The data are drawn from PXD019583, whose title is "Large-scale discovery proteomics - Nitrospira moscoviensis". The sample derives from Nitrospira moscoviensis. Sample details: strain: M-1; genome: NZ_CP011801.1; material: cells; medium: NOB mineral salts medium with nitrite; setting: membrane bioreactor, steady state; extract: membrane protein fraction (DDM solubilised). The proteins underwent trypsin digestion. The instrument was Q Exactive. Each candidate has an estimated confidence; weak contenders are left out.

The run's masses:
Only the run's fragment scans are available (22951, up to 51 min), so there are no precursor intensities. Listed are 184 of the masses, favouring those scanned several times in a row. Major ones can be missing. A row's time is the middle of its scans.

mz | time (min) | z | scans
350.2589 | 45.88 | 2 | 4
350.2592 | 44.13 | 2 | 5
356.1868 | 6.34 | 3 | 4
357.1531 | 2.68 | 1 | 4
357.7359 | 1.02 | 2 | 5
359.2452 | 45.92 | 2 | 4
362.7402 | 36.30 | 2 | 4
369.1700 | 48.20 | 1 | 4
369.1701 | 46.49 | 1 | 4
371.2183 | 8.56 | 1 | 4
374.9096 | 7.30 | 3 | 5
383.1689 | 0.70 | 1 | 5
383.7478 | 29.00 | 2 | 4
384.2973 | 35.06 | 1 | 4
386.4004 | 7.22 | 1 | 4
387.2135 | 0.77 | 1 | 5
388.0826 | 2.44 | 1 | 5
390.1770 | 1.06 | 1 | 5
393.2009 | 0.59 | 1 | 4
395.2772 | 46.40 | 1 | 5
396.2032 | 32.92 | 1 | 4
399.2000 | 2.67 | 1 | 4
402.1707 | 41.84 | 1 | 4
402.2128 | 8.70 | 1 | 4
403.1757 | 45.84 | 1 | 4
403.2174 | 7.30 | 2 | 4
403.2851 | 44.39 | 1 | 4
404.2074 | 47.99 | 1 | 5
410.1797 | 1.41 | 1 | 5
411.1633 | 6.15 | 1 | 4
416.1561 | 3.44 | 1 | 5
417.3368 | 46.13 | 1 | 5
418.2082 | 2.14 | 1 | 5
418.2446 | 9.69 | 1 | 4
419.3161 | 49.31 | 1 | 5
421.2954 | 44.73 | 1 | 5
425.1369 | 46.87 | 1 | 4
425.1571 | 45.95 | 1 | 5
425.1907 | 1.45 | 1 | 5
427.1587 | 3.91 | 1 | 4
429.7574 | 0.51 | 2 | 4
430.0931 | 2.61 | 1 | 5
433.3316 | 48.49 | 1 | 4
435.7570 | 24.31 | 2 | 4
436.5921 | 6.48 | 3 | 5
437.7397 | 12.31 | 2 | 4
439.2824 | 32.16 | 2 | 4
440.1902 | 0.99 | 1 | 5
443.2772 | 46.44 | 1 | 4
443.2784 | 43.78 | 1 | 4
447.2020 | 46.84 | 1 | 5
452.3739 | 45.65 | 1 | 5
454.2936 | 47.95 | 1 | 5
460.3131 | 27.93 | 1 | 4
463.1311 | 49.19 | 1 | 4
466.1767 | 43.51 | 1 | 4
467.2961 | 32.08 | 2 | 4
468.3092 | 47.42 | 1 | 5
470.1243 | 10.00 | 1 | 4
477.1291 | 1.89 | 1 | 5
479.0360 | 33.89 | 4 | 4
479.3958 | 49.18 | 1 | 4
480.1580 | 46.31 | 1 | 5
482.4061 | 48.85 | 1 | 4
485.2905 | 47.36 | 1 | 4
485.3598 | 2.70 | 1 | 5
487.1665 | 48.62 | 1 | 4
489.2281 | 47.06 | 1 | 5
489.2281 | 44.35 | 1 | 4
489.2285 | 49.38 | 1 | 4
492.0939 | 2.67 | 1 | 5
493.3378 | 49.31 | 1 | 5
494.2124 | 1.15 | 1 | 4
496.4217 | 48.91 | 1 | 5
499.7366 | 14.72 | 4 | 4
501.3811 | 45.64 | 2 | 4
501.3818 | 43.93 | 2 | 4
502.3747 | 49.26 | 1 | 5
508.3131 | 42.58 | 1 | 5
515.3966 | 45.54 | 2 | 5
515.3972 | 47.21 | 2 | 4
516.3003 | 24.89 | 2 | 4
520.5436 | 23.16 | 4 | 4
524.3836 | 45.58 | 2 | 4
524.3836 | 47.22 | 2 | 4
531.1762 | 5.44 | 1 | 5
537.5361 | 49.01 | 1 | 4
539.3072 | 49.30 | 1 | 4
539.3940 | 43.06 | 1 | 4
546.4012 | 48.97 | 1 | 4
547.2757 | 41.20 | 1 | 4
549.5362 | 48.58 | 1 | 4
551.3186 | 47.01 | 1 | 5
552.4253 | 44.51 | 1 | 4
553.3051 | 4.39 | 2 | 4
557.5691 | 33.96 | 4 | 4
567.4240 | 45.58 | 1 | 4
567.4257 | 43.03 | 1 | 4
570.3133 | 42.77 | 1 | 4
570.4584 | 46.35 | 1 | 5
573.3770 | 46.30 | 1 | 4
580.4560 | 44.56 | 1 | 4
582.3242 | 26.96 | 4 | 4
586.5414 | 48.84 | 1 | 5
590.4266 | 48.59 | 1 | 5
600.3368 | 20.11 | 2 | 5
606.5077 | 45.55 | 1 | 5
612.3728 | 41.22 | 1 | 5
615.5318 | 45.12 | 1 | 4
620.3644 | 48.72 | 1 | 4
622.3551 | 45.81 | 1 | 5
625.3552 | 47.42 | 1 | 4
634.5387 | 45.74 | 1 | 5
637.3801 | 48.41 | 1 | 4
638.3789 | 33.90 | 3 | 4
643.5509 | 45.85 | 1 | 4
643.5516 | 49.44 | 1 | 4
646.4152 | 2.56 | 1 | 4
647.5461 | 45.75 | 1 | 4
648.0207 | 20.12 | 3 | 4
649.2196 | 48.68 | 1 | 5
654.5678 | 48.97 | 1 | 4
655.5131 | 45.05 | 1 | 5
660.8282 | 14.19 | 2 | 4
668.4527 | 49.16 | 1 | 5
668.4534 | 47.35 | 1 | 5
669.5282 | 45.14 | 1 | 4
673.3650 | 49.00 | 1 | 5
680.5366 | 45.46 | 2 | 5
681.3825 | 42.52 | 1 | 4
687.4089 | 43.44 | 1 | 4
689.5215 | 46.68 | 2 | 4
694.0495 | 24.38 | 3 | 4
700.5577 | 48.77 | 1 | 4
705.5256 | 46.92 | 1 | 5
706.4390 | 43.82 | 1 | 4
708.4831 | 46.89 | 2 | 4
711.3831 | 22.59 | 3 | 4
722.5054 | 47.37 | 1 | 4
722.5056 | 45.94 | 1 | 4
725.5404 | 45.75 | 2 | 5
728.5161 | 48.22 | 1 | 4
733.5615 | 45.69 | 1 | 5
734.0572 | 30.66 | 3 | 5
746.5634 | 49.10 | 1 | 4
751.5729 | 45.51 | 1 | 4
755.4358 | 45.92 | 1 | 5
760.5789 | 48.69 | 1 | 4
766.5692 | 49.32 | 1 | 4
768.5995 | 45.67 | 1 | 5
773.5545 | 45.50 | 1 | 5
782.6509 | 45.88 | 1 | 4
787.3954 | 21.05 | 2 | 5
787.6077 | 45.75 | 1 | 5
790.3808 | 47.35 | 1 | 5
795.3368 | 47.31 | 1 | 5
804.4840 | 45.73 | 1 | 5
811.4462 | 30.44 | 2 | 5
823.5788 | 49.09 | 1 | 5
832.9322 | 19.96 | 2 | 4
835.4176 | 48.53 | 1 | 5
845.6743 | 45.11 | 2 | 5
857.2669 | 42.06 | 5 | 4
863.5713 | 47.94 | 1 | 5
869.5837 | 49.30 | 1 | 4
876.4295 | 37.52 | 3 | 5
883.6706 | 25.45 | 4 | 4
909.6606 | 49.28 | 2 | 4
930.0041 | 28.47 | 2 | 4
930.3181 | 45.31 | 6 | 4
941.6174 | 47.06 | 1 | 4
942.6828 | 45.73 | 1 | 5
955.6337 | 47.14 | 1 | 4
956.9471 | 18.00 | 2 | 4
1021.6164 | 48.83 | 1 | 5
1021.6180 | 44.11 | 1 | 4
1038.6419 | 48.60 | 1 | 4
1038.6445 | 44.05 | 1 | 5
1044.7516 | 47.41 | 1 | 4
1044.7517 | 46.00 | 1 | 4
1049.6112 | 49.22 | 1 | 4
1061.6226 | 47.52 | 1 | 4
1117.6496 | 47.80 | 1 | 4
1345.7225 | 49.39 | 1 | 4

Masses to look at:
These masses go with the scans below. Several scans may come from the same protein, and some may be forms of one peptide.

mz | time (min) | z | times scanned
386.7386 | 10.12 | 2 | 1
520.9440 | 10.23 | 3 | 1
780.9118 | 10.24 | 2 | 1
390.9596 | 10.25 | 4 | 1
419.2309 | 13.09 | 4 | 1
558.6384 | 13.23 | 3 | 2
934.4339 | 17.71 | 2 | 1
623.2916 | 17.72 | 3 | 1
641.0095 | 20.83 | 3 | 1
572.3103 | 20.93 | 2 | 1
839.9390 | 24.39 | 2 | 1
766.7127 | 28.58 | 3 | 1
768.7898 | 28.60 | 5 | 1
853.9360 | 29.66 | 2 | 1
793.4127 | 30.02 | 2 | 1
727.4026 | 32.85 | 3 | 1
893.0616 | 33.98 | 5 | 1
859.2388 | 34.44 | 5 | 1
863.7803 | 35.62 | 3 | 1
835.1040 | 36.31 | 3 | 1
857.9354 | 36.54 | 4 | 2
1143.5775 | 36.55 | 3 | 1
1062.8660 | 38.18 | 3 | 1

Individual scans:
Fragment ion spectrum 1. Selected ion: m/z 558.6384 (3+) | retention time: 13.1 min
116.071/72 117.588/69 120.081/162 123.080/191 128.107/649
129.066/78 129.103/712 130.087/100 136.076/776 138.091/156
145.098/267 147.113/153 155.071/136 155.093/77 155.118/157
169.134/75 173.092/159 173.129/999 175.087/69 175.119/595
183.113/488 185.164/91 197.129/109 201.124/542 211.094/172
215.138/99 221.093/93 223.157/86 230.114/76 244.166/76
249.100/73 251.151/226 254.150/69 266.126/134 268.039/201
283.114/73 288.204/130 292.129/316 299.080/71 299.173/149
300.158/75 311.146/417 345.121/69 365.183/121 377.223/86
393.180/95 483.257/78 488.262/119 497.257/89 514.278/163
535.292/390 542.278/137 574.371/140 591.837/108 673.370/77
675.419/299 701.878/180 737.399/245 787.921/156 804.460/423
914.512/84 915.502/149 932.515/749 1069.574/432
Putative peptide: VTAGYLHQETGTKLR 99%
Matched peaks: [(175.119, "y1+"), (288.204, "y2+"), (574.371, "y5+"), (675.419, "y6+"), (804.460, "y7+"), (932.515, "y8+"), (1069.574, "y9+"), (535.292, "y9++"), (591.837, "y10++"), (673.370, "y11++"), (701.878, "y12++"), (737.399, "y13++"), (787.921, "y14++"), (201.124, "b2+"), (914.512, "y8-H2O+"), (915.502, "y8-NH3+"), (183.113, "b2-H2O+"), (254.150, "b3-H2O+"), (173.129, "a2+"), (244.166, "a3+"), (129.066, "int(AG)"), (145.098, "int(TA-CO)"), (173.092, "int(TA)"), (221.093, "int(GY)"), (223.157, "int(LH-CO)"), (230.114, "int(TAG)"), (251.151, "int(LH)"), (266.126, "int(HQ)"), (292.129, "int(AGY)"), (393.180, "int(TAGY)"), (542.278, "int(YLHQ)"), (136.076, "imm Y")]

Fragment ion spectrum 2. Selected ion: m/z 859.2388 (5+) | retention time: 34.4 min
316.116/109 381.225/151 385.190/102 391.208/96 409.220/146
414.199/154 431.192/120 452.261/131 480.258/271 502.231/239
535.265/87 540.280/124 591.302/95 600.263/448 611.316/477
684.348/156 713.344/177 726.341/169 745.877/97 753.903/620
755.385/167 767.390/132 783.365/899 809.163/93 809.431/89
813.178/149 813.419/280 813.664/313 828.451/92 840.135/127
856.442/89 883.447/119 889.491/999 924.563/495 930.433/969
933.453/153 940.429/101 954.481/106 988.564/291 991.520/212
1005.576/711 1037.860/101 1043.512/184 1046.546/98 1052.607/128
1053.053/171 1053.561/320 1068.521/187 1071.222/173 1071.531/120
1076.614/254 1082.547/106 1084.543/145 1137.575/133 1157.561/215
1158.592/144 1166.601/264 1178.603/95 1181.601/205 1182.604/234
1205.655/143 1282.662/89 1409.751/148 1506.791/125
Putative peptide: LASHAGFAQAQVSLWDRVAVTGGIRQDHYNIFGDATTYR 90%
Matched peaks: [(540.280, "y4+"), (611.316, "y5+"), (726.341, "y6+"), (783.365, "y7+"), (930.433, "y8+"), (1043.512, "y9+"), (1157.561, "y10+"), (1037.860, "y27+++"), (409.220, "b4+"), (480.258, "b5+"), (684.348, "b7+"), (755.385, "b8+"), (883.447, "b9+"), (954.481, "b10+"), (1082.547, "b11+"), (1181.601, "b12+"), (591.302, "b12++"), (991.520, "b28+++"), (391.208, "b4-H2O+"), (381.225, "a4+"), (452.261, "a5+"), (502.231, "int(SLWD)"), (1182.604, "b12+ 13C")]

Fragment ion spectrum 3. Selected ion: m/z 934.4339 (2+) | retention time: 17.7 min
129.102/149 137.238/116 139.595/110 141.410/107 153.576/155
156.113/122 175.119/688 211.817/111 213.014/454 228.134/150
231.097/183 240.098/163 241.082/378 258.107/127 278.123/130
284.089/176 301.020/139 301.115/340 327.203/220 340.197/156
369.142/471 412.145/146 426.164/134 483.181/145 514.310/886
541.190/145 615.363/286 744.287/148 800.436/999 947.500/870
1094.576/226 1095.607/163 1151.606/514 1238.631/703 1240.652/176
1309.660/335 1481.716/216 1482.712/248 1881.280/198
Putative peptide: EEQGDASGFFGGATPNKR 98%
Matched peaks: [(175.119, "y1+"), (514.310, "y4+"), (615.363, "y5+"), (800.436, "y8+"), (947.500, "y9+"), (1094.576, "y10+"), (1151.606, "y11+"), (1238.631, "y12+"), (1309.660, "y13+"), (1481.716, "y15+"), (241.082, "b2-H2O+"), (369.142, "b3-H2O+"), (426.164, "b4-H2O+"), (541.190, "b5-H2O+"), (231.097, "a2+"), (240.098, "int(EQ-H2O)"), (258.107, "int(EQ)"), (301.115, "int(QGD)"), (340.197, "int(PNK)"), (1482.712, "y15+ 13C")]

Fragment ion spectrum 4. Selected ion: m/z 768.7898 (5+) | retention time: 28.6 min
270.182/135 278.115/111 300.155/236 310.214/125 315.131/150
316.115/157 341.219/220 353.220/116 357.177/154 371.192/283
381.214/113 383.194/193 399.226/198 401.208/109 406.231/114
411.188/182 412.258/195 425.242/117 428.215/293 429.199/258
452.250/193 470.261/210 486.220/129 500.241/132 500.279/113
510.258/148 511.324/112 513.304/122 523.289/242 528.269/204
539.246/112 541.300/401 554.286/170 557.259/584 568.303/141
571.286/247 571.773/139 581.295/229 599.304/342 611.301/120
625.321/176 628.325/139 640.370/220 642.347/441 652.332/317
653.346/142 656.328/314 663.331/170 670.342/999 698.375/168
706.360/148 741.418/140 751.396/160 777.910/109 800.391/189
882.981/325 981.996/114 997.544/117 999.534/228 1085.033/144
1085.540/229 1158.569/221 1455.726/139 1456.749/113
Putative peptide: VAVTGGIRQDHYNIFGDATTYRVTAGYLHQETGTK 60%; anything else 40%
Matched peaks: [(406.231, "y4+"), (663.331, "y6+"), (800.391, "y7+"), (1085.033, "y20++"), (1158.569, "y21++"), (270.182, "b3+"), (997.544, "b10+"), (706.360, "b13++"), (353.220, "b4-H2O+"), (1455.726, "b27-NH3++"), (1085.540, "y20++ 13C")]

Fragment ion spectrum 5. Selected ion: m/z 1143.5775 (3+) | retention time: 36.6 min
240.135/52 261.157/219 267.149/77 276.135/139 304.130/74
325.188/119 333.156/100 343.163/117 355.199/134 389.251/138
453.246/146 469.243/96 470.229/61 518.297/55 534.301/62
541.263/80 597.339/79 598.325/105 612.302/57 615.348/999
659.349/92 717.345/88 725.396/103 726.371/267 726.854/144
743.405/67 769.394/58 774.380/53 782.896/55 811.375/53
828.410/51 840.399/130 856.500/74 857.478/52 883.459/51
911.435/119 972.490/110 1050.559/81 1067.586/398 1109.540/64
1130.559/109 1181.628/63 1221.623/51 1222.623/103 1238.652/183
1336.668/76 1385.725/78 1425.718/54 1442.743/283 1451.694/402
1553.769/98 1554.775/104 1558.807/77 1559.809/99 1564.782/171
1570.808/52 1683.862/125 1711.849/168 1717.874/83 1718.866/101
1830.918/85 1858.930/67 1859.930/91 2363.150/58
Putative peptide: ASYGTGFRAPTLNDLFFQGFGNPNLQPEKNK 99%
Matched peaks: [(261.157, "y2+"), (389.251, "y3+"), (518.297, "y4+"), (615.348, "y5+"), (743.405, "y6+"), (856.500, "y7+"), (1067.586, "y9+"), (534.301, "y9++"), (1181.628, "y10+"), (1238.652, "y11+"), (1385.725, "y12+"), (1442.743, "y13+"), (1570.808, "y14+"), (1717.874, "y15+"), (840.399, "b8+"), (911.435, "b9+"), (1109.540, "b11+"), (1222.623, "b12+"), (1336.668, "b13+"), (1451.694, "b14+"), (1564.782, "b15+"), (782.896, "b15++"), (1711.849, "b16+"), (1858.930, "b17+"), (597.339, "y5-H2O+"), (598.325, "y5-NH3+"), (725.396, "y6-H2O+"), (1050.559, "y9-NH3+"), (1221.623, "y11-NH3+"), (1425.718, "y13-NH3+"), (1553.769, "y14-NH3+"), (304.130, "b3-H2O+"), (717.345, "b14-H2O++"), (774.380, "b15-NH3++"), (1683.862, "a16+"), (1830.918, "a17+"), (276.135, "int(FQ)"), (325.188, "int(PNL)"), (333.156, "int(FQG)"), (343.163, "int(LND)"), (355.199, "int(PEK)"), (453.246, "int(PNLQ)"), (469.243, "int(PEKN)"), (541.263, "int(PTLND)"), (1554.775, "y14-NH3+ 13C"), (1718.866, "y15+ 13C"), (1859.930, "b17+ 13C")]

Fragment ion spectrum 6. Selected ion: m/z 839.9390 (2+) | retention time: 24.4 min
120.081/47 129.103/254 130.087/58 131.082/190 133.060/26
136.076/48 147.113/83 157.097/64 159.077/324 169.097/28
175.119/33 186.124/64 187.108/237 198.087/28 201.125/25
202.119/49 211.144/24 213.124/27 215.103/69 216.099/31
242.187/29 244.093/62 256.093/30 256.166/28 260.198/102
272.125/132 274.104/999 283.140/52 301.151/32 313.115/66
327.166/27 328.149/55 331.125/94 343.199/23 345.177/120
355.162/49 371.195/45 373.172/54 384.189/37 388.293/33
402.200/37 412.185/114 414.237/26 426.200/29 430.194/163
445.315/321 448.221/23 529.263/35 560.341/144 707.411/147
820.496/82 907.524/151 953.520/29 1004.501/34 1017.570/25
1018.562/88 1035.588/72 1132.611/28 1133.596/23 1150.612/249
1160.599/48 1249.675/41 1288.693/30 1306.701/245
Putative peptide: SADVGVDQSLFDGKLK 99%
Matched peaks: [(147.113, "y1+"), (260.198, "y2+"), (388.293, "y3+"), (445.315, "y4+"), (560.341, "y5+"), (707.411, "y6+"), (820.496, "y7+"), (907.524, "y8+"), (1035.588, "y9+"), (1150.612, "y10+"), (1249.675, "y11+"), (1306.701, "y12+"), (159.077, "b2+"), (274.104, "b3+"), (373.172, "b4+"), (430.194, "b5+"), (529.263, "b6+"), (129.103, "y1-H2O+"), (130.087, "y1-NH3+"), (242.187, "y2-H2O+"), (1017.570, "y9-H2O+"), (1018.562, "y9-NH3+"), (1132.611, "y10-H2O+"), (1133.596, "y10-NH3+"), (1288.693, "y12-H2O+"), (256.093, "b3-H2O+"), (355.162, "b4-H2O+"), (412.185, "b5-H2O+"), (131.082, "a2+"), (345.177, "a4+"), (402.200, "a5+"), (157.097, "int(VG)"), (186.124, "int(GK)"), (187.108, "int(DV-CO)"), (198.087, "int(QS-H2O)"), (201.125, "int(SL)"), (215.103, "int(DV)"), (216.099, "int(QS)"), (244.093, "int(DQ)"), (256.166, "int(VGV)"), (272.125, "int(DVG)"), (301.151, "int(DGK)"), (313.115, "int(DQS-H2O)"), (331.125, "int(DQS)"), (371.195, "int(DVGV)"), (414.237, "int(DGKL)"), (448.221, "int(FDGK)"), (120.081, "imm F")]

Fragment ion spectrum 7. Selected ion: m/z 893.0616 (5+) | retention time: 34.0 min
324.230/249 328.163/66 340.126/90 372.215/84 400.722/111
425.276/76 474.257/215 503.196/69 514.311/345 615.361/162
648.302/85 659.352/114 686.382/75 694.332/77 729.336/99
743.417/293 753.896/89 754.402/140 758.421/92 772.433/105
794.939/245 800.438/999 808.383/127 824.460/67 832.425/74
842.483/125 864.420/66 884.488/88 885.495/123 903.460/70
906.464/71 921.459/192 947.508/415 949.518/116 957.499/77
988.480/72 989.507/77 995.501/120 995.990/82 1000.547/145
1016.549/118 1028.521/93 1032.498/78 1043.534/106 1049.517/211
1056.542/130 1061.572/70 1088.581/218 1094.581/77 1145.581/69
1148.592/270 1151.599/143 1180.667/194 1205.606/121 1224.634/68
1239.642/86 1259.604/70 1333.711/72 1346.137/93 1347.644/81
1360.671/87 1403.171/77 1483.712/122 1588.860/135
Putative peptide: LEWQHNIQVGKPLLLTAGYQFREEQGDASGFFGGATPNKR as its M+1 isotope 85%; anything else 15%
Matched peaks: [(514.311, "y4+"), (615.361, "y5+"), (743.417, "y7+"), (372.215, "y7++"), (800.438, "y8+"), (400.722, "y8++"), (947.508, "y9+"), (474.257, "y9++"), (1094.581, "y10+"), (1151.599, "y11+"), (1346.137, "y25++"), (694.332, "b5+"), (808.383, "b6+"), (921.459, "b7+"), (1049.517, "b8+"), (1148.592, "b9+"), (1205.606, "b10+"), (1333.711, "b11+"), (772.433, "b13++"), (903.460, "b7-H2O+"), (1032.498, "b8-NH3+"), (324.230, "int(PLL)")]

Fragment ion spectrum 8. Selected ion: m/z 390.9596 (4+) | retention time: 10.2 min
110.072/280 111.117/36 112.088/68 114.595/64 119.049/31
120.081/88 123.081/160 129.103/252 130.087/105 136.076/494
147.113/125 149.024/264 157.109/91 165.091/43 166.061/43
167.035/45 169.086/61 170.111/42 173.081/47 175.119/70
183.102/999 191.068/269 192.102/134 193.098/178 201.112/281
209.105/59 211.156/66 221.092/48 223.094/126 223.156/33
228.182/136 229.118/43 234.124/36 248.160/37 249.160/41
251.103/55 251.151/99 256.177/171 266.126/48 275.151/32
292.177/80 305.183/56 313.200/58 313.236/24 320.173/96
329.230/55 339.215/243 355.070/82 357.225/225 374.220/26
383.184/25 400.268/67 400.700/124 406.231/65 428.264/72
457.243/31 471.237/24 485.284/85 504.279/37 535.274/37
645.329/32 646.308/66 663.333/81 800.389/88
Putative peptide: RVTAGYLHQETGTK 99%
Matched peaks: [(147.113, "y1+"), (248.160, "y2+"), (305.183, "y3+"), (406.231, "y4+"), (535.274, "y5+"), (663.333, "y6+"), (800.389, "y7+"), (400.700, "y7++"), (457.243, "y8++"), (256.177, "b2+"), (357.225, "b3+"), (428.264, "b4+"), (485.284, "b5+"), (129.103, "y1-H2O+"), (130.087, "y1-NH3+"), (646.308, "y6-NH3+"), (339.215, "b3-H2O+"), (170.111, "b3-H2O++"), (228.182, "a2+"), (329.230, "a3+"), (400.268, "a4+"), (471.237, "int(GYLH)"), (110.072, "imm H"), (112.088, "imm R-NH3"), (136.076, "imm Y")]

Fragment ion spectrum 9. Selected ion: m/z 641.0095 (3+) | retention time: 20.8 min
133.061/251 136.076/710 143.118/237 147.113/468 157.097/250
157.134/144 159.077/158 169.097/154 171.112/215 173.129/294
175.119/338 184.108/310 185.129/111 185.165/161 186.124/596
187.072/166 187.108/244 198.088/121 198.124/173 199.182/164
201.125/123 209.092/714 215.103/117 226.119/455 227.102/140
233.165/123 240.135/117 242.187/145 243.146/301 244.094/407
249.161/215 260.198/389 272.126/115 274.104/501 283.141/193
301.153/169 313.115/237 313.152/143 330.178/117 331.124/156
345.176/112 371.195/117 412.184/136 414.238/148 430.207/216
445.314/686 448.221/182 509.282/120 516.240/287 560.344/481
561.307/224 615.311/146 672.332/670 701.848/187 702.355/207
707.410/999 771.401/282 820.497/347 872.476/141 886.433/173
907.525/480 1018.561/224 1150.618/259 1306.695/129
Compared with scan 6, this peptide measures about 242.14 Da heavier. Recurring here: scan 6's y2+, y4+, y5+, y6+, y7+, y8+, y10+ and y12+. Shifted by that mass: that scan's b3+ to 516.240 (b5+ here), b4+ to 615.311 (b6+ here), b5+ to 672.332 (b7+ here), b6+ to 771.401 (b8+ here).
Putative peptide: NKSADVGVDQSLFDGKLK 99%
Matched peaks: [(147.113, "y1+"), (260.198, "y2+"), (445.314, "y4+"), (560.344, "y5+"), (707.410, "y6+"), (820.497, "y7+"), (907.525, "y8+"), (1150.618, "y10+"), (1306.695, "y12+"), (243.146, "b2+"), (330.178, "b3+"), (516.240, "b5+"), (615.311, "b6+"), (672.332, "b7+"), (771.401, "b8+"), (886.433, "b9+"), (242.187, "y2-H2O+"), (1018.561, "y9-NH3+"), (226.119, "b2-NH3+"), (313.152, "b3-NH3+"), (157.097, "int(VG)"), (159.077, "int(SA)"), (173.129, "int(SL-CO)"), (186.124, "int(GK)"), (187.072, "int(AD)"), (187.108, "int(DV-CO)"), (201.125, "int(SL)"), (215.103, "int(DV)"), (244.094, "int(DQ)"), (272.126, "int(DVG)"), (274.104, "int(SAD)"), (301.153, "int(DGK)"), (313.115, "int(DQS-H2O)"), (331.124, "int(DQS)"), (371.195, "int(DVGV)"), (414.238, "int(DGKL)"), (448.221, "int(FDGK)")]

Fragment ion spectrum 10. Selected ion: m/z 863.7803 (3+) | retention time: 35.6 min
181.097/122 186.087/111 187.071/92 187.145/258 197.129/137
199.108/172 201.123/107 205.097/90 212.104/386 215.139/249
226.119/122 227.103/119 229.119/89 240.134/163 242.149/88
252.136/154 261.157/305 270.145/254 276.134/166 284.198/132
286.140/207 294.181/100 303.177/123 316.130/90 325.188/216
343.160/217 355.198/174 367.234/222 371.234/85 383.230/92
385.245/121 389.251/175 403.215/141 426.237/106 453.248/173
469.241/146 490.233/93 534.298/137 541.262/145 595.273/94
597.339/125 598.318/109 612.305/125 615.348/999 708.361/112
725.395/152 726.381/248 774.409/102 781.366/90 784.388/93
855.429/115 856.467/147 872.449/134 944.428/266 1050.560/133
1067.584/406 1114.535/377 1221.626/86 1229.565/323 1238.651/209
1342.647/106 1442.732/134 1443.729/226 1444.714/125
Relative to scan 5, this peptide measures about 839.39 Da lighter. Recurring here: that scan's y2+, y3+, y5+, y9+, y9++, y11+ and y13+. Moved by the same mass: scan 5's b11+ to 270.145 (b3+ here), b12+ to 383.230 (b4+ here), b14+ to 612.305 (b6+ here), b16+ to 872.449 (b8+ here).
Putative peptide: APTLNDLFFQGFGNPNLQPEKNK 99%
Matched peaks: [(261.157, "y2+"), (389.251, "y3+"), (615.348, "y5+"), (1067.584, "y9+"), (534.298, "y9++"), (1238.651, "y11+"), (1442.732, "y13+"), (270.145, "b3+"), (383.230, "b4+"), (612.305, "b6+"), (872.449, "b8+"), (597.339, "y5-H2O+"), (598.318, "y5-NH3+"), (726.381, "y6-NH3+"), (1050.560, "y9-NH3+"), (1221.626, "y11-NH3+"), (252.136, "b3-H2O+"), (595.273, "b6-NH3+"), (708.361, "b7-NH3+"), (855.429, "b8-NH3+"), (242.149, "a3+"), (325.188, "int(PNL)"), (343.160, "int(LND)"), (355.198, "int(PEK)"), (426.237, "int(PTLN)"), (453.248, "int(PNLQ)"), (469.241, "int(PEKN)"), (490.233, "int(NDLF)"), (541.262, "int(PTLND)"), (1443.729, "y13+ 13C")]

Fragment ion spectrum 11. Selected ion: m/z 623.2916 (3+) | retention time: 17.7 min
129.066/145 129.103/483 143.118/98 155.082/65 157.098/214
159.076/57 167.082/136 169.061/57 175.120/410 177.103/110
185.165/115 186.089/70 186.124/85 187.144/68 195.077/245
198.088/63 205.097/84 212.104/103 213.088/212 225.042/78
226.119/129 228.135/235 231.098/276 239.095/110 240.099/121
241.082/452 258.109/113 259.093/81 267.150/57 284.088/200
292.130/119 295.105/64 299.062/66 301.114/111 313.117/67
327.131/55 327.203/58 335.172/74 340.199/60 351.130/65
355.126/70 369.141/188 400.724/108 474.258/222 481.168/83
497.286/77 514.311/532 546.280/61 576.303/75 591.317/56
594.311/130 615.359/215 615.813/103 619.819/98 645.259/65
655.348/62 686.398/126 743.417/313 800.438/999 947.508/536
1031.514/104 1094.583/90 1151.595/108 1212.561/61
The same neutral mass as scan 3, at another charge and at about the same time. Shared peaks include scan 3's y1+, y4+, y5+, y8+, y9+, y10+ and y11+.
Putative peptide: EEQGDASGFFGGATPNKR 99%
Matched peaks: [(175.120, "y1+"), (514.311, "y4+"), (615.359, "y5+"), (686.398, "y6+"), (743.417, "y7+"), (800.438, "y8+"), (400.724, "y8++"), (947.508, "y9+"), (474.258, "y9++"), (1094.583, "y10+"), (1151.595, "y11+"), (576.303, "y11++"), (619.819, "y12++"), (259.093, "b2+"), (497.286, "y4-NH3+"), (241.082, "b2-H2O+"), (369.141, "b3-H2O+"), (231.098, "a2+"), (129.066, "int(GA)"), (159.076, "int(AS)"), (177.103, "int(GF-CO)"), (186.089, "int(QG)"), (205.097, "int(GF)"), (212.104, "int(PN)"), (240.099, "int(EQ-H2O)"), (258.109, "int(EQ)"), (292.130, "int(SGF)"), (301.114, "int(QGD)"), (340.199, "int(PNK)")]

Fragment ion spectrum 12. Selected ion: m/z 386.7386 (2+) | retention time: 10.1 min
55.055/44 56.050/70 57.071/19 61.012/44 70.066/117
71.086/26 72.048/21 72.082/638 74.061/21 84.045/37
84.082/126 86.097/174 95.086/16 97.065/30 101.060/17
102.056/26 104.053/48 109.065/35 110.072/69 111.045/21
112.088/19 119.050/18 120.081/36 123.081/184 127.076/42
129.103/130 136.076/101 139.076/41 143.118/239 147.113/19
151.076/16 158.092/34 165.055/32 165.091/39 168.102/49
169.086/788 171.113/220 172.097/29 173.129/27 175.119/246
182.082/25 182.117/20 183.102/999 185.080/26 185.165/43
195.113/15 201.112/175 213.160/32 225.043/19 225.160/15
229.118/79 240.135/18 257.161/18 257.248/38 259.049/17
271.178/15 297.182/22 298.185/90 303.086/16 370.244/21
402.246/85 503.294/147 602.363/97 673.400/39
Putative peptide: VAVTGGIR 99%
Matched peaks: [(175.119, "y1+"), (402.246, "y4+"), (503.294, "y5+"), (602.363, "y6+"), (673.400, "y7+"), (171.113, "b2+"), (158.092, "y1-NH3+"), (271.178, "y2-NH3+"), (143.118, "a2+"), (72.082, "imm V"), (74.061, "imm T"), (86.097, "imm L/I"), (112.088, "imm R-NH3")]

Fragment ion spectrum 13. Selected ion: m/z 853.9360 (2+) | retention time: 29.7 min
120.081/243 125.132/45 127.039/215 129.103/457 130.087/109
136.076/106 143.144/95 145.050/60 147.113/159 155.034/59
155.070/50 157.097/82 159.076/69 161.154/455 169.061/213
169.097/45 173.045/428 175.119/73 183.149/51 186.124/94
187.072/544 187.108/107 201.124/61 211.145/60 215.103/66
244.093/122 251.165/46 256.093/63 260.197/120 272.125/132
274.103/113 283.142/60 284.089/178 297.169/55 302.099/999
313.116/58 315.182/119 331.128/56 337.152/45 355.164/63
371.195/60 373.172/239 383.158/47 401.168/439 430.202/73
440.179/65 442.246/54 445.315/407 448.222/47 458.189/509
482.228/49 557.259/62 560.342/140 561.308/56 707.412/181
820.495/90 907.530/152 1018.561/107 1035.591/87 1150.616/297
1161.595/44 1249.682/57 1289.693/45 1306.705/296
Against scan 6, the neutral mass is about 27.99 Da heavier. Recurring here: that scan's y5+, y6+, y7+, y8+, y9+, y10+, y11+ and y12+. Shifted by that mass: scan 6's b2+ to 187.072, b3+ to 302.099, b4+ to 401.168, b5+ to 458.189, b6+ to 557.259.
Putative peptide: (+27.99)-SADVGVDQSLFDGKLK 85%; anything else 15%
Matched peaks: [(147.113, "y1+"), (260.197, "y2+"), (445.315, "y4+"), (560.342, "y5+"), (707.412, "y6+"), (820.495, "y7+"), (907.530, "y8+"), (1035.591, "y9+"), (1150.616, "y10+"), (1249.682, "y11+"), (1306.705, "y12+"), (187.072, "b2+"), (302.099, "b3+"), (401.168, "b4+"), (458.189, "b5+"), (557.259, "b6+"), (129.103, "y1-H2O+"), (130.087, "y1-NH3+"), (1018.561, "y9-NH3+"), (169.061, "b2-H2O+"), (284.089, "b3-H2O+"), (383.158, "b4-H2O+"), (440.179, "b5-H2O+"), (159.076, "a2+"), (274.103, "a3+"), (373.172, "a4+"), (157.097, "int(VG)"), (186.124, "int(GK)"), (187.108, "int(DV-CO)"), (201.124, "int(SL)"), (215.103, "int(DV)"), (244.093, "int(DQ)"), (272.125, "int(DVG)"), (313.116, "int(DQS-H2O)"), (331.128, "int(DQS)"), (371.195, "int(DVGV)"), (448.222, "int(FDGK)"), (120.081, "imm F")]

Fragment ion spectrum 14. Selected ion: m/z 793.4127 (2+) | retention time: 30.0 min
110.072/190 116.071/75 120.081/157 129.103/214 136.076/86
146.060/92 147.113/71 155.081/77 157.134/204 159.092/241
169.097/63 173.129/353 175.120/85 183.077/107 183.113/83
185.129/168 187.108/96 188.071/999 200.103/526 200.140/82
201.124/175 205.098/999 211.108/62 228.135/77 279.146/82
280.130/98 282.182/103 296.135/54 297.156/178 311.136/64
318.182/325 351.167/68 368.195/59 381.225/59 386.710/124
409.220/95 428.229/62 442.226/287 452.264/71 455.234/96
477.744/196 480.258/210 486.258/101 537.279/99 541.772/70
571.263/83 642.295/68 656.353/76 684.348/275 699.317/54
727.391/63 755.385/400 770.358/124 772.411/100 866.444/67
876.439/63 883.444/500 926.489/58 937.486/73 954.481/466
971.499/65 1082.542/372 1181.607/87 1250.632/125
Against scan 2, this peptide measures about 2706.35 Da lighter. The peaks in common include that scan's b4+, b5+, b7+, b8+, b9+, b10+, b11+ and b12+.
Putative peptide: LASHAGFAQAQVSLW 99%
Matched peaks: [(205.098, "y1+"), (318.182, "y2+"), (185.129, "b2+"), (409.220, "b4+"), (480.258, "b5+"), (537.279, "b6+"), (684.348, "b7+"), (755.385, "b8+"), (883.444, "b9+"), (442.226, "b9++"), (954.481, "b10+"), (477.744, "b10++"), (1082.542, "b11+"), (541.772, "b11++"), (1181.607, "b12+"), (1250.632, "b13-H2O+"), (157.134, "a2+"), (381.225, "a4+"), (452.264, "a5+"), (656.353, "a7+"), (727.391, "a8+"), (926.489, "a10+"), (169.097, "int(VS-H2O)"), (173.129, "int(SL-CO)"), (183.113, "int(SL-H2O)"), (187.108, "int(VS)"), (200.103, "int(AQ)"), (200.140, "int(QV-CO)"), (201.124, "int(SL)"), (228.135, "int(QV)"), (296.135, "int(ASH)"), (110.072, "imm H"), (120.081, "imm F"), (159.092, "imm W")]

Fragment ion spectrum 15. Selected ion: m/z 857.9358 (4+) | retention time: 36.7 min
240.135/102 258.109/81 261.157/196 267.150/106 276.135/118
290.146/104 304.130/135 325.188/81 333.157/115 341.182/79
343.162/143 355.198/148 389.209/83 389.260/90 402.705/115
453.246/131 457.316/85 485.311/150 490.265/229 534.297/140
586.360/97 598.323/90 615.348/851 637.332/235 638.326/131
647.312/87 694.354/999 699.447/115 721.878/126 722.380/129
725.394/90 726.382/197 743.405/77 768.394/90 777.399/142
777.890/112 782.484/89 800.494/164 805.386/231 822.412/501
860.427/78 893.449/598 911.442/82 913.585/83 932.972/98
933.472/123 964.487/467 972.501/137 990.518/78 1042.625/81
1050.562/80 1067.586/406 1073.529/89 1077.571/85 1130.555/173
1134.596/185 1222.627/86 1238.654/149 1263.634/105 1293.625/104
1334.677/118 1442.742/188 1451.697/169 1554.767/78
Same neutral mass as scan 5, in a different charge state and at about the same time. Shared peaks include scan 5's b14+, y2+, y5+, y6+, y9+, y9++, y11+ and y13+.
Putative peptide: ASYGTGFRAPTLNDLFFQGFGNPNLQPEKNK 90%
Matched peaks: [(261.157, "y2+"), (615.348, "y5+"), (743.405, "y6+"), (1067.586, "y9+"), (534.297, "y9++"), (1238.654, "y11+"), (1442.742, "y13+"), (721.878, "y13++"), (932.972, "y16++"), (911.442, "b9+"), (1222.627, "b12+"), (1451.697, "b14+"), (598.323, "y5-NH3+"), (725.394, "y6-H2O+"), (726.382, "y6-NH3+"), (1050.562, "y9-NH3+"), (777.399, "y14-NH3++"), (304.130, "b3-H2O+"), (325.188, "int(PNL)"), (333.157, "int(FQG)"), (343.162, "int(LND)"), (355.198, "int(PEK)"), (453.246, "int(PNLQ)"), (722.380, "y13++ 13C"), (933.472, "y16++ 13C")]

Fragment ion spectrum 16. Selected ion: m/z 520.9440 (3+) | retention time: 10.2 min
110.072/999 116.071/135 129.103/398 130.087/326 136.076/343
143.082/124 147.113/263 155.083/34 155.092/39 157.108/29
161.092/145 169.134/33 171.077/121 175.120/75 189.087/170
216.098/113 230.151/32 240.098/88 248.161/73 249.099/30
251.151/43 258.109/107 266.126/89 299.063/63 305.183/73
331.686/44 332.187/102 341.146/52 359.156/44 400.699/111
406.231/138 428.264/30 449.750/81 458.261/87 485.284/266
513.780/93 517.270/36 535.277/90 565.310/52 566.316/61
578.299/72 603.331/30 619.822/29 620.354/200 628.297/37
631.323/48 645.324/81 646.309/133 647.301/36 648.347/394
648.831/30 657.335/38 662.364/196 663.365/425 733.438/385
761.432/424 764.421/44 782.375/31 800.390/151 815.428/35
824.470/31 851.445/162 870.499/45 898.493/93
The same neutral mass as scan 8, in a different charge state and at about the same time. Recurring here: scan 8's b5+, y1+, y2+, y3+, y4+, y5+, y7+ and y7++.
Putative peptide: RVTAGYLHQETGTK 99%
Matched peaks: [(147.113, "y1+"), (248.161, "y2+"), (305.183, "y3+"), (406.231, "y4+"), (535.277, "y5+"), (800.390, "y7+"), (400.699, "y7++"), (428.264, "b4+"), (485.284, "b5+"), (648.347, "b6+"), (761.432, "b7+"), (898.493, "b8+"), (449.750, "b8++"), (513.780, "b9++"), (578.299, "b10++"), (657.335, "b12++"), (129.103, "y1-H2O+"), (130.087, "y1-NH3+"), (230.151, "y2-H2O+"), (116.071, "y2-NH3++"), (645.324, "y6-H2O+"), (646.309, "y6-NH3+"), (782.375, "y7-H2O+"), (631.323, "b6-NH3+"), (619.822, "b11-H2O++"), (620.354, "a6+"), (733.438, "a7+"), (870.499, "a8+"), (240.098, "int(QE-H2O)"), (251.151, "int(LH)"), (258.109, "int(QE)"), (266.126, "int(HQ)"), (341.146, "int(QET-H2O)"), (359.156, "int(QET)"), (110.072, "imm H"), (136.076, "imm Y")]

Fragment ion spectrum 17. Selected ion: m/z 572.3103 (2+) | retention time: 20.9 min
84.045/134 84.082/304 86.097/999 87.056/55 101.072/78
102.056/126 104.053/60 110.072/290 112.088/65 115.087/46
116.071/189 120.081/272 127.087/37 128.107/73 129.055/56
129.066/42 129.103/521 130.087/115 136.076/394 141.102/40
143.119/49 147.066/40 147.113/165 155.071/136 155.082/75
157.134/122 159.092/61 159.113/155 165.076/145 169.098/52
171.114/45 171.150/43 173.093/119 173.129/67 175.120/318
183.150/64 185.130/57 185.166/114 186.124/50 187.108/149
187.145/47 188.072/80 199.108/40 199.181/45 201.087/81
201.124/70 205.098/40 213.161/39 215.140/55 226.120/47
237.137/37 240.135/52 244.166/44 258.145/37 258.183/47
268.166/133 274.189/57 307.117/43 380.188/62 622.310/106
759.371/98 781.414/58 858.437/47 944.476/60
Putative peptide: VSVVHFWNR 99%
Matched peaks: [(175.120, "y1+"), (622.310, "y4+"), (759.371, "y5+"), (380.188, "y5++"), (858.437, "y6+"), (187.108, "b2+"), (169.098, "b2-H2O+"), (268.166, "b3-H2O+"), (159.113, "a2+"), (258.183, "a3+"), (87.056, "imm N"), (110.072, "imm H"), (112.088, "imm R-NH3"), (120.081, "imm F"), (159.092, "imm W")]

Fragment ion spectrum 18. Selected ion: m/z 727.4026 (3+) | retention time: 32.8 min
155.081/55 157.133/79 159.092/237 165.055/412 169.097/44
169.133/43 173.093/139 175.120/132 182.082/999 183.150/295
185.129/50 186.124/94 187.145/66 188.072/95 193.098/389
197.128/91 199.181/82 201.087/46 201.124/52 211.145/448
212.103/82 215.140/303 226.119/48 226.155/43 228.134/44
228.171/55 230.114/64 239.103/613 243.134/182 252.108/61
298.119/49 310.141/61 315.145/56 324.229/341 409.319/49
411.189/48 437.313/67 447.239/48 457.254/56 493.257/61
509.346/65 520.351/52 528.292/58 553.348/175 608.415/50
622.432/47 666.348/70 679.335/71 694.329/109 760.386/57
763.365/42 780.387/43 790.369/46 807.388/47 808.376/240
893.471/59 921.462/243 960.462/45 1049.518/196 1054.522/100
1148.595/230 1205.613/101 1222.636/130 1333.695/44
Putative peptide: LEWQHNIQVGKPLLLTAGY 99%
Matched peaks: [(182.082, "y1+"), (239.103, "y2+"), (310.141, "y3+"), (411.189, "y4+"), (243.134, "b2+"), (694.329, "b5+"), (808.376, "b6+"), (921.462, "b7+"), (1049.518, "b8+"), (1148.595, "b9+"), (1205.613, "b10+"), (1333.695, "b11+"), (790.369, "b6-H2O+"), (215.140, "a2+"), (780.387, "a6+"), (893.471, "a7+"), (155.081, "int(TA-H2O)"), (173.093, "int(TA)"), (183.150, "int(PL-CO)"), (186.124, "int(GK)"), (211.145, "int(PL)"), (212.103, "int(TAG-H2O)"), (226.155, "int(KP)"), (228.134, "int(NI)"), (230.114, "int(TAG)"), (252.108, "int(HN)"), (315.145, "int(WQ)"), (324.229, "int(PLL)"), (437.313, "int(PLLL)"), (493.257, "int(QHNI)"), (159.092, "imm W")]

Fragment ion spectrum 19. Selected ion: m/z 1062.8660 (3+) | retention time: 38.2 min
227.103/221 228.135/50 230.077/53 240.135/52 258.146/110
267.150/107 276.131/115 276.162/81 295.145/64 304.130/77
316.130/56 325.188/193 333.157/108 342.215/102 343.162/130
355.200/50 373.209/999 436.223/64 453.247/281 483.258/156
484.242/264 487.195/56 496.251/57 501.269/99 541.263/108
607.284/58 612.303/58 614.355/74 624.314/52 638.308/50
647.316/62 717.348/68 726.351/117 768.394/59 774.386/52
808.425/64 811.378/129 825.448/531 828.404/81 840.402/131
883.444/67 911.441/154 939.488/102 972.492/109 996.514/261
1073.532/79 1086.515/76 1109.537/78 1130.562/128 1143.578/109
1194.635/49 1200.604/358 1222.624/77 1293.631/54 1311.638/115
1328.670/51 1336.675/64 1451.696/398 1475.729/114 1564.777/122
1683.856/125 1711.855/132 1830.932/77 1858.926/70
Compared with scan 5, this peptide measures about 242.13 Da lighter. The peaks in common include that scan's b9+, b11+, b12+, b13+, b14+, b15+, b16+ and b17+. Shifted by that mass: that scan's y5+ to 373.209 (y3+ here), y6+ to 501.269 (y4+ here), y7+ to 614.355 (y5+ here), y9+ to 825.448 (y7+ here), y10+ to 939.488 (y8+ here).
Putative peptide: ASYGTGFRAPTLNDLFFQGFGNPNLQPEK 99%
Matched peaks: [(373.209, "y3+"), (501.269, "y4+"), (614.355, "y5+"), (825.448, "y7+"), (939.488, "y8+"), (996.514, "y9+"), (1143.578, "y10+"), (1200.604, "y11+"), (1328.670, "y12+"), (1475.729, "y13+"), (840.402, "b8+"), (911.441, "b9+"), (1109.537, "b11+"), (1222.624, "b12+"), (1336.675, "b13+"), (1451.696, "b14+"), (726.351, "b14++"), (1564.777, "b15+"), (1711.855, "b16+"), (1858.926, "b17+"), (258.146, "y2-H2O+"), (355.200, "y3-H2O+"), (483.258, "y4-H2O+"), (484.242, "y4-NH3+"), (808.425, "y7-NH3+"), (1311.638, "y12-NH3+"), (304.130, "b3-H2O+"), (717.348, "b14-H2O++"), (774.386, "b15-NH3++"), (883.444, "a9+"), (1194.635, "a12+"), (1683.856, "a16+"), (1830.932, "a17+"), (227.103, "int(PE)"), (228.135, "int(LN)"), (230.077, "int(ND)"), (267.150, "int(FF-CO)"), (295.145, "int(FF)"), (325.188, "int(PNL)"), (333.157, "int(FQG)"), (343.162, "int(LND)"), (453.247, "int(PNLQ)"), (541.263, "int(PTLND)")]

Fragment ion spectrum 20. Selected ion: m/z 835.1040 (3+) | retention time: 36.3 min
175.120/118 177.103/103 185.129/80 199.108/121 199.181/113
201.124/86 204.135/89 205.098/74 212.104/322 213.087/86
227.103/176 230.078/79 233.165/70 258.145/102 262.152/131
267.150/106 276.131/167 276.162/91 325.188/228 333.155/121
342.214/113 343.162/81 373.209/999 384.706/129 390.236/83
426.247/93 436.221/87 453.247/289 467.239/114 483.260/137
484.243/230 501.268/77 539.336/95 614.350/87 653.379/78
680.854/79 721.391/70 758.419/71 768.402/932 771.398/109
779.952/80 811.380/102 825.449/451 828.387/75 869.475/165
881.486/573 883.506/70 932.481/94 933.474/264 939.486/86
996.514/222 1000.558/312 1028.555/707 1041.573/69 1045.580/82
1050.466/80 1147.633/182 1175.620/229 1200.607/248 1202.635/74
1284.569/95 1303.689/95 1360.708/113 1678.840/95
Against scan 19, this peptide measures about 683.29 Da lighter. Recurring here: that scan's y3+, y4+, y5+, y7+, y8+, y9+ and y11+. Moved by the same mass, divided by the ion's charge: scan 19's b11+ to 426.247 (b4+ here), b12+ to 539.336 (b5+ here), b13+ to 653.379 (b6+ here), b14+ to 768.402 (b7+ here), b14++ to 384.706 (b7++ here).
Putative peptide: RAPTLNDLFFQGFGNPNLQPEK 90%
Matched peaks: [(373.209, "y3+"), (501.268, "y4+"), (614.350, "y5+"), (825.449, "y7+"), (939.486, "y8+"), (996.514, "y9+"), (1200.607, "y11+"), (426.247, "b4+"), (539.336, "b5+"), (653.379, "b6+"), (768.402, "b7+"), (384.706, "b7++"), (881.486, "b8+"), (1028.555, "b9+"), (1175.620, "b10+"), (1303.689, "b11+"), (1360.708, "b12+"), (680.854, "b12++"), (1678.840, "b15+"), (258.145, "y2-H2O+"), (483.260, "y4-H2O+"), (484.243, "y4-NH3+"), (1000.558, "a9+"), (1147.633, "a10+"), (177.103, "int(GF-CO)"), (199.108, "int(PT)"), (205.098, "int(GF)"), (212.104, "int(NP)"), (227.103, "int(PE)"), (230.078, "int(ND)"), (325.188, "int(PNL)"), (333.155, "int(FQG)"), (343.162, "int(LND)"), (453.247, "int(PNLQ)")]

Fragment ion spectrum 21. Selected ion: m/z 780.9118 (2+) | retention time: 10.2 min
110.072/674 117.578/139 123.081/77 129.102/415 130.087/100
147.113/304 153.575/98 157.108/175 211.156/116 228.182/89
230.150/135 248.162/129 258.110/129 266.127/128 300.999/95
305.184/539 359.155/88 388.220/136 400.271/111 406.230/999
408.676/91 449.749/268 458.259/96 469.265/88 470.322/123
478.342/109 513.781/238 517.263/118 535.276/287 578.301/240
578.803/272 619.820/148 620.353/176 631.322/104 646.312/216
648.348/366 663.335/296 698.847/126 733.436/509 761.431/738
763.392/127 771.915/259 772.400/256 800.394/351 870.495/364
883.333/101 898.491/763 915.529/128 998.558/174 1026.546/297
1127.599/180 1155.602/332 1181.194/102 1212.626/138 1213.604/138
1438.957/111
Same neutral mass as scan 8, in a different charge state and at about the same time. The peaks in common include scan 8's y1+, y2+, y3+, y4+, y5+, y6+ and y7+.
Putative peptide: RVTAGYLHQETGTK 99%
Matched peaks: [(147.113, "y1+"), (248.162, "y2+"), (305.184, "y3+"), (406.230, "y4+"), (535.276, "y5+"), (663.335, "y6+"), (800.394, "y7+"), (648.348, "b6+"), (761.431, "b7+"), (898.491, "b8+"), (449.749, "b8++"), (1026.546, "b9+"), (513.781, "b9++"), (1155.602, "b10+"), (578.301, "b10++"), (129.102, "y1-H2O+"), (130.087, "y1-NH3+"), (230.150, "y2-H2O+"), (388.220, "y4-H2O+"), (517.263, "y5-H2O+"), (646.312, "y6-NH3+"), (631.322, "b6-NH3+"), (619.820, "b11-H2O++"), (698.847, "b13-H2O++"), (228.182, "a2+"), (620.353, "a6+"), (733.436, "a7+"), (870.495, "a8+"), (998.558, "a9+"), (1127.599, "a10+"), (771.915, "precursor-H2O++"), (772.400, "precursor-NH3++"), (258.110, "int(QE)"), (266.127, "int(HQ)"), (359.155, "int(QET)"), (110.072, "imm H"), (578.803, "b10++ 13C")]

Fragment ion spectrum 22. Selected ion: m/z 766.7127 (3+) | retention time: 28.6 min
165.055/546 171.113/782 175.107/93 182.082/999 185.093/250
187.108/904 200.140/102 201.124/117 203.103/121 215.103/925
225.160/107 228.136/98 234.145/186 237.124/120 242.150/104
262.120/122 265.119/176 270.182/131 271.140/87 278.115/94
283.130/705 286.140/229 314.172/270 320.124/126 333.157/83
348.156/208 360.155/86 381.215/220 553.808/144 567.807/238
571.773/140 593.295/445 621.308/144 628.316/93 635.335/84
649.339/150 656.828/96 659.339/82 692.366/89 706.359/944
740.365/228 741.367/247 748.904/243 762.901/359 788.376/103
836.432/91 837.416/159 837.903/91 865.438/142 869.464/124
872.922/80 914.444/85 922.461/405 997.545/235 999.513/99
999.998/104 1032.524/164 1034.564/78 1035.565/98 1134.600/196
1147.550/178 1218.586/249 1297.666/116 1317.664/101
Putative peptide: VAVTGGIRQDHYNIFGDATTY 99%
Matched peaks: [(182.082, "y1+"), (283.130, "y2+"), (171.113, "b2+"), (270.182, "b3+"), (997.545, "b10+"), (1134.600, "b11+"), (567.807, "b11++"), (1297.666, "b12+"), (649.339, "b12++"), (706.359, "b13++"), (762.901, "b14++"), (836.432, "b15++"), (922.461, "b17++"), (265.119, "y2-H2O+"), (999.998, "b19-NH3++"), (228.136, "int(GGI)"), (320.124, "int(FGD)")]

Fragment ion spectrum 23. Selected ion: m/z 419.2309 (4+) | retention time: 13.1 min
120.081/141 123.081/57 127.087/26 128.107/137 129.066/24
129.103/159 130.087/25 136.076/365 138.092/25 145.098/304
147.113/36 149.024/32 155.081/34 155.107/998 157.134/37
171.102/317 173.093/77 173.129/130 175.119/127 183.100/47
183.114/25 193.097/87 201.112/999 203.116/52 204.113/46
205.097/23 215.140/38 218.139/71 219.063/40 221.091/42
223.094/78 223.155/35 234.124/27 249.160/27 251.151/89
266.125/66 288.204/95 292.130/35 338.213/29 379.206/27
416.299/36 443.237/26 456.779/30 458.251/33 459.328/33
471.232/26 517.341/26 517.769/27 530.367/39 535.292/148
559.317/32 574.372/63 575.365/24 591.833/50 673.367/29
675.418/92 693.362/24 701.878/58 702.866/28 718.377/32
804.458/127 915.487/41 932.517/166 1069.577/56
Same neutral mass as scan 1, in a different charge state and at about the same time. Recurring here: that scan's y6+, y7+, y8+, y9+, y9++, y10++, y11++ and y12++.
Putative peptide: VTAGYLHQETGTKLR 99%
Matched peaks: [(175.119, "y1+"), (288.204, "y2+"), (416.299, "y3+"), (517.341, "y4+"), (574.372, "y5+"), (675.418, "y6+"), (338.213, "y6++"), (804.458, "y7+"), (932.517, "y8+"), (1069.577, "y9+"), (535.292, "y9++"), (591.833, "y10++"), (673.367, "y11++"), (701.878, "y12++"), (915.487, "y8-NH3+"), (458.251, "y8-NH3++"), (693.362, "y12-NH3++"), (183.114, "b2-H2O+"), (173.129, "a2+"), (292.130, "int(AGY)"), (136.076, "imm Y")]

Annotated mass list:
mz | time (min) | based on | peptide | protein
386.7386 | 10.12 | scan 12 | VAVTGGIR | Putative Vitamin B12 transporter BtuB (A0A0K2GBC1)
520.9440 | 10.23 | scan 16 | RVTAGYLHQETGTK | Putative Vitamin B12 transporter BtuB (A0A0K2GBC1)
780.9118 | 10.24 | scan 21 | RVTAGYLHQETGTK | Putative Vitamin B12 transporter BtuB (A0A0K2GBC1)
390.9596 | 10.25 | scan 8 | RVTAGYLHQETGTK | Putative Vitamin B12 transporter BtuB (A0A0K2GBC1)
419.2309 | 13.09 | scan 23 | VTAGYLHQETGTKLR | Putative Vitamin B12 transporter BtuB (A0A0K2GBC1)
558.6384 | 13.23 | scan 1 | VTAGYLHQETGTKLR | Putative Vitamin B12 transporter BtuB (A0A0K2GBC1)
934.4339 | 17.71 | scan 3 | EEQGDASGFFGGATPNKR | Putative Vitamin B12 transporter BtuB (A0A0K2GBC1)
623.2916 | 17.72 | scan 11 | EEQGDASGFFGGATPNKR | Putative Vitamin B12 transporter BtuB (A0A0K2GBC1)
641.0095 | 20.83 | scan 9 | NKSADVGVDQSLFDGKLK | Putative Vitamin B12 transporter BtuB (A0A0K2GBC1)
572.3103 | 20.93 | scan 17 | VSVVHFWNR | Putative Vitamin B12 transporter BtuB (A0A0K2GBC1)
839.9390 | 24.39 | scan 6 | SADVGVDQSLFDGKLK | Putative Vitamin B12 transporter BtuB (A0A0K2GBC1)
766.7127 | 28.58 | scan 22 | VAVTGGIRQDHYNIFGDATTY | Putative Vitamin B12 transporter BtuB (A0A0K2GBC1)
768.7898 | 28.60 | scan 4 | VAVTGGIRQDHYNIFGDATTYRVTAGYLHQETGTK (uncertain) | Putative Vitamin B12 transporter BtuB (A0A0K2GBC1), if the peptide is right
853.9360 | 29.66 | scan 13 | (+27.99)-SADVGVDQSLFDGKLK | Putative Vitamin B12 transporter BtuB (A0A0K2GBC1)
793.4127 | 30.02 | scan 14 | LASHAGFAQAQVSLW | Putative Vitamin B12 transporter BtuB (A0A0K2GBC1)
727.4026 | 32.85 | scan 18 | LEWQHNIQVGKPLLLTAGY | Putative Vitamin B12 transporter BtuB (A0A0K2GBC1)
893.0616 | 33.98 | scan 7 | LEWQHNIQVGKPLLLTAGYQFREEQGDASGFFGGATPNKR as its M+1 isotope | Putative Vitamin B12 transporter BtuB (A0A0K2GBC1)
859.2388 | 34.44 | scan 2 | LASHAGFAQAQVSLWDRVAVTGGIRQDHYNIFGDATTYR | Putative Vitamin B12 transporter BtuB (A0A0K2GBC1)
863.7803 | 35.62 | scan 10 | APTLNDLFFQGFGNPNLQPEKNK | Putative Vitamin B12 transporter BtuB (A0A0K2GBC1)
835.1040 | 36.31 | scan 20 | RAPTLNDLFFQGFGNPNLQPEK | Putative Vitamin B12 transporter BtuB (A0A0K2GBC1)
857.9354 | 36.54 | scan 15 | ASYGTGFRAPTLNDLFFQGFGNPNLQPEKNK | Putative Vitamin B12 transporter BtuB (A0A0K2GBC1)
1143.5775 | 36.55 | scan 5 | ASYGTGFRAPTLNDLFFQGFGNPNLQPEKNK | Putative Vitamin B12 transporter BtuB (A0A0K2GBC1)
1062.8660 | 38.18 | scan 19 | ASYGTGFRAPTLNDLFFQGFGNPNLQPEK | Putative Vitamin B12 transporter BtuB (A0A0K2GBC1)

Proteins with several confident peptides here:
- Scans 1, 2, 3, 5, 6, 7, 8, 9, 10, 11, 12, 13, 14, 15, 16, 17, 18, 19, 20, 21, 22 and 23: 16 peptides of Putative Vitamin B12 transporter BtuB (NITMOv2_1830, A0A0K2GBC1). These scans cover residues 356-505 of its 674 residues. Scan 4 may belong here too.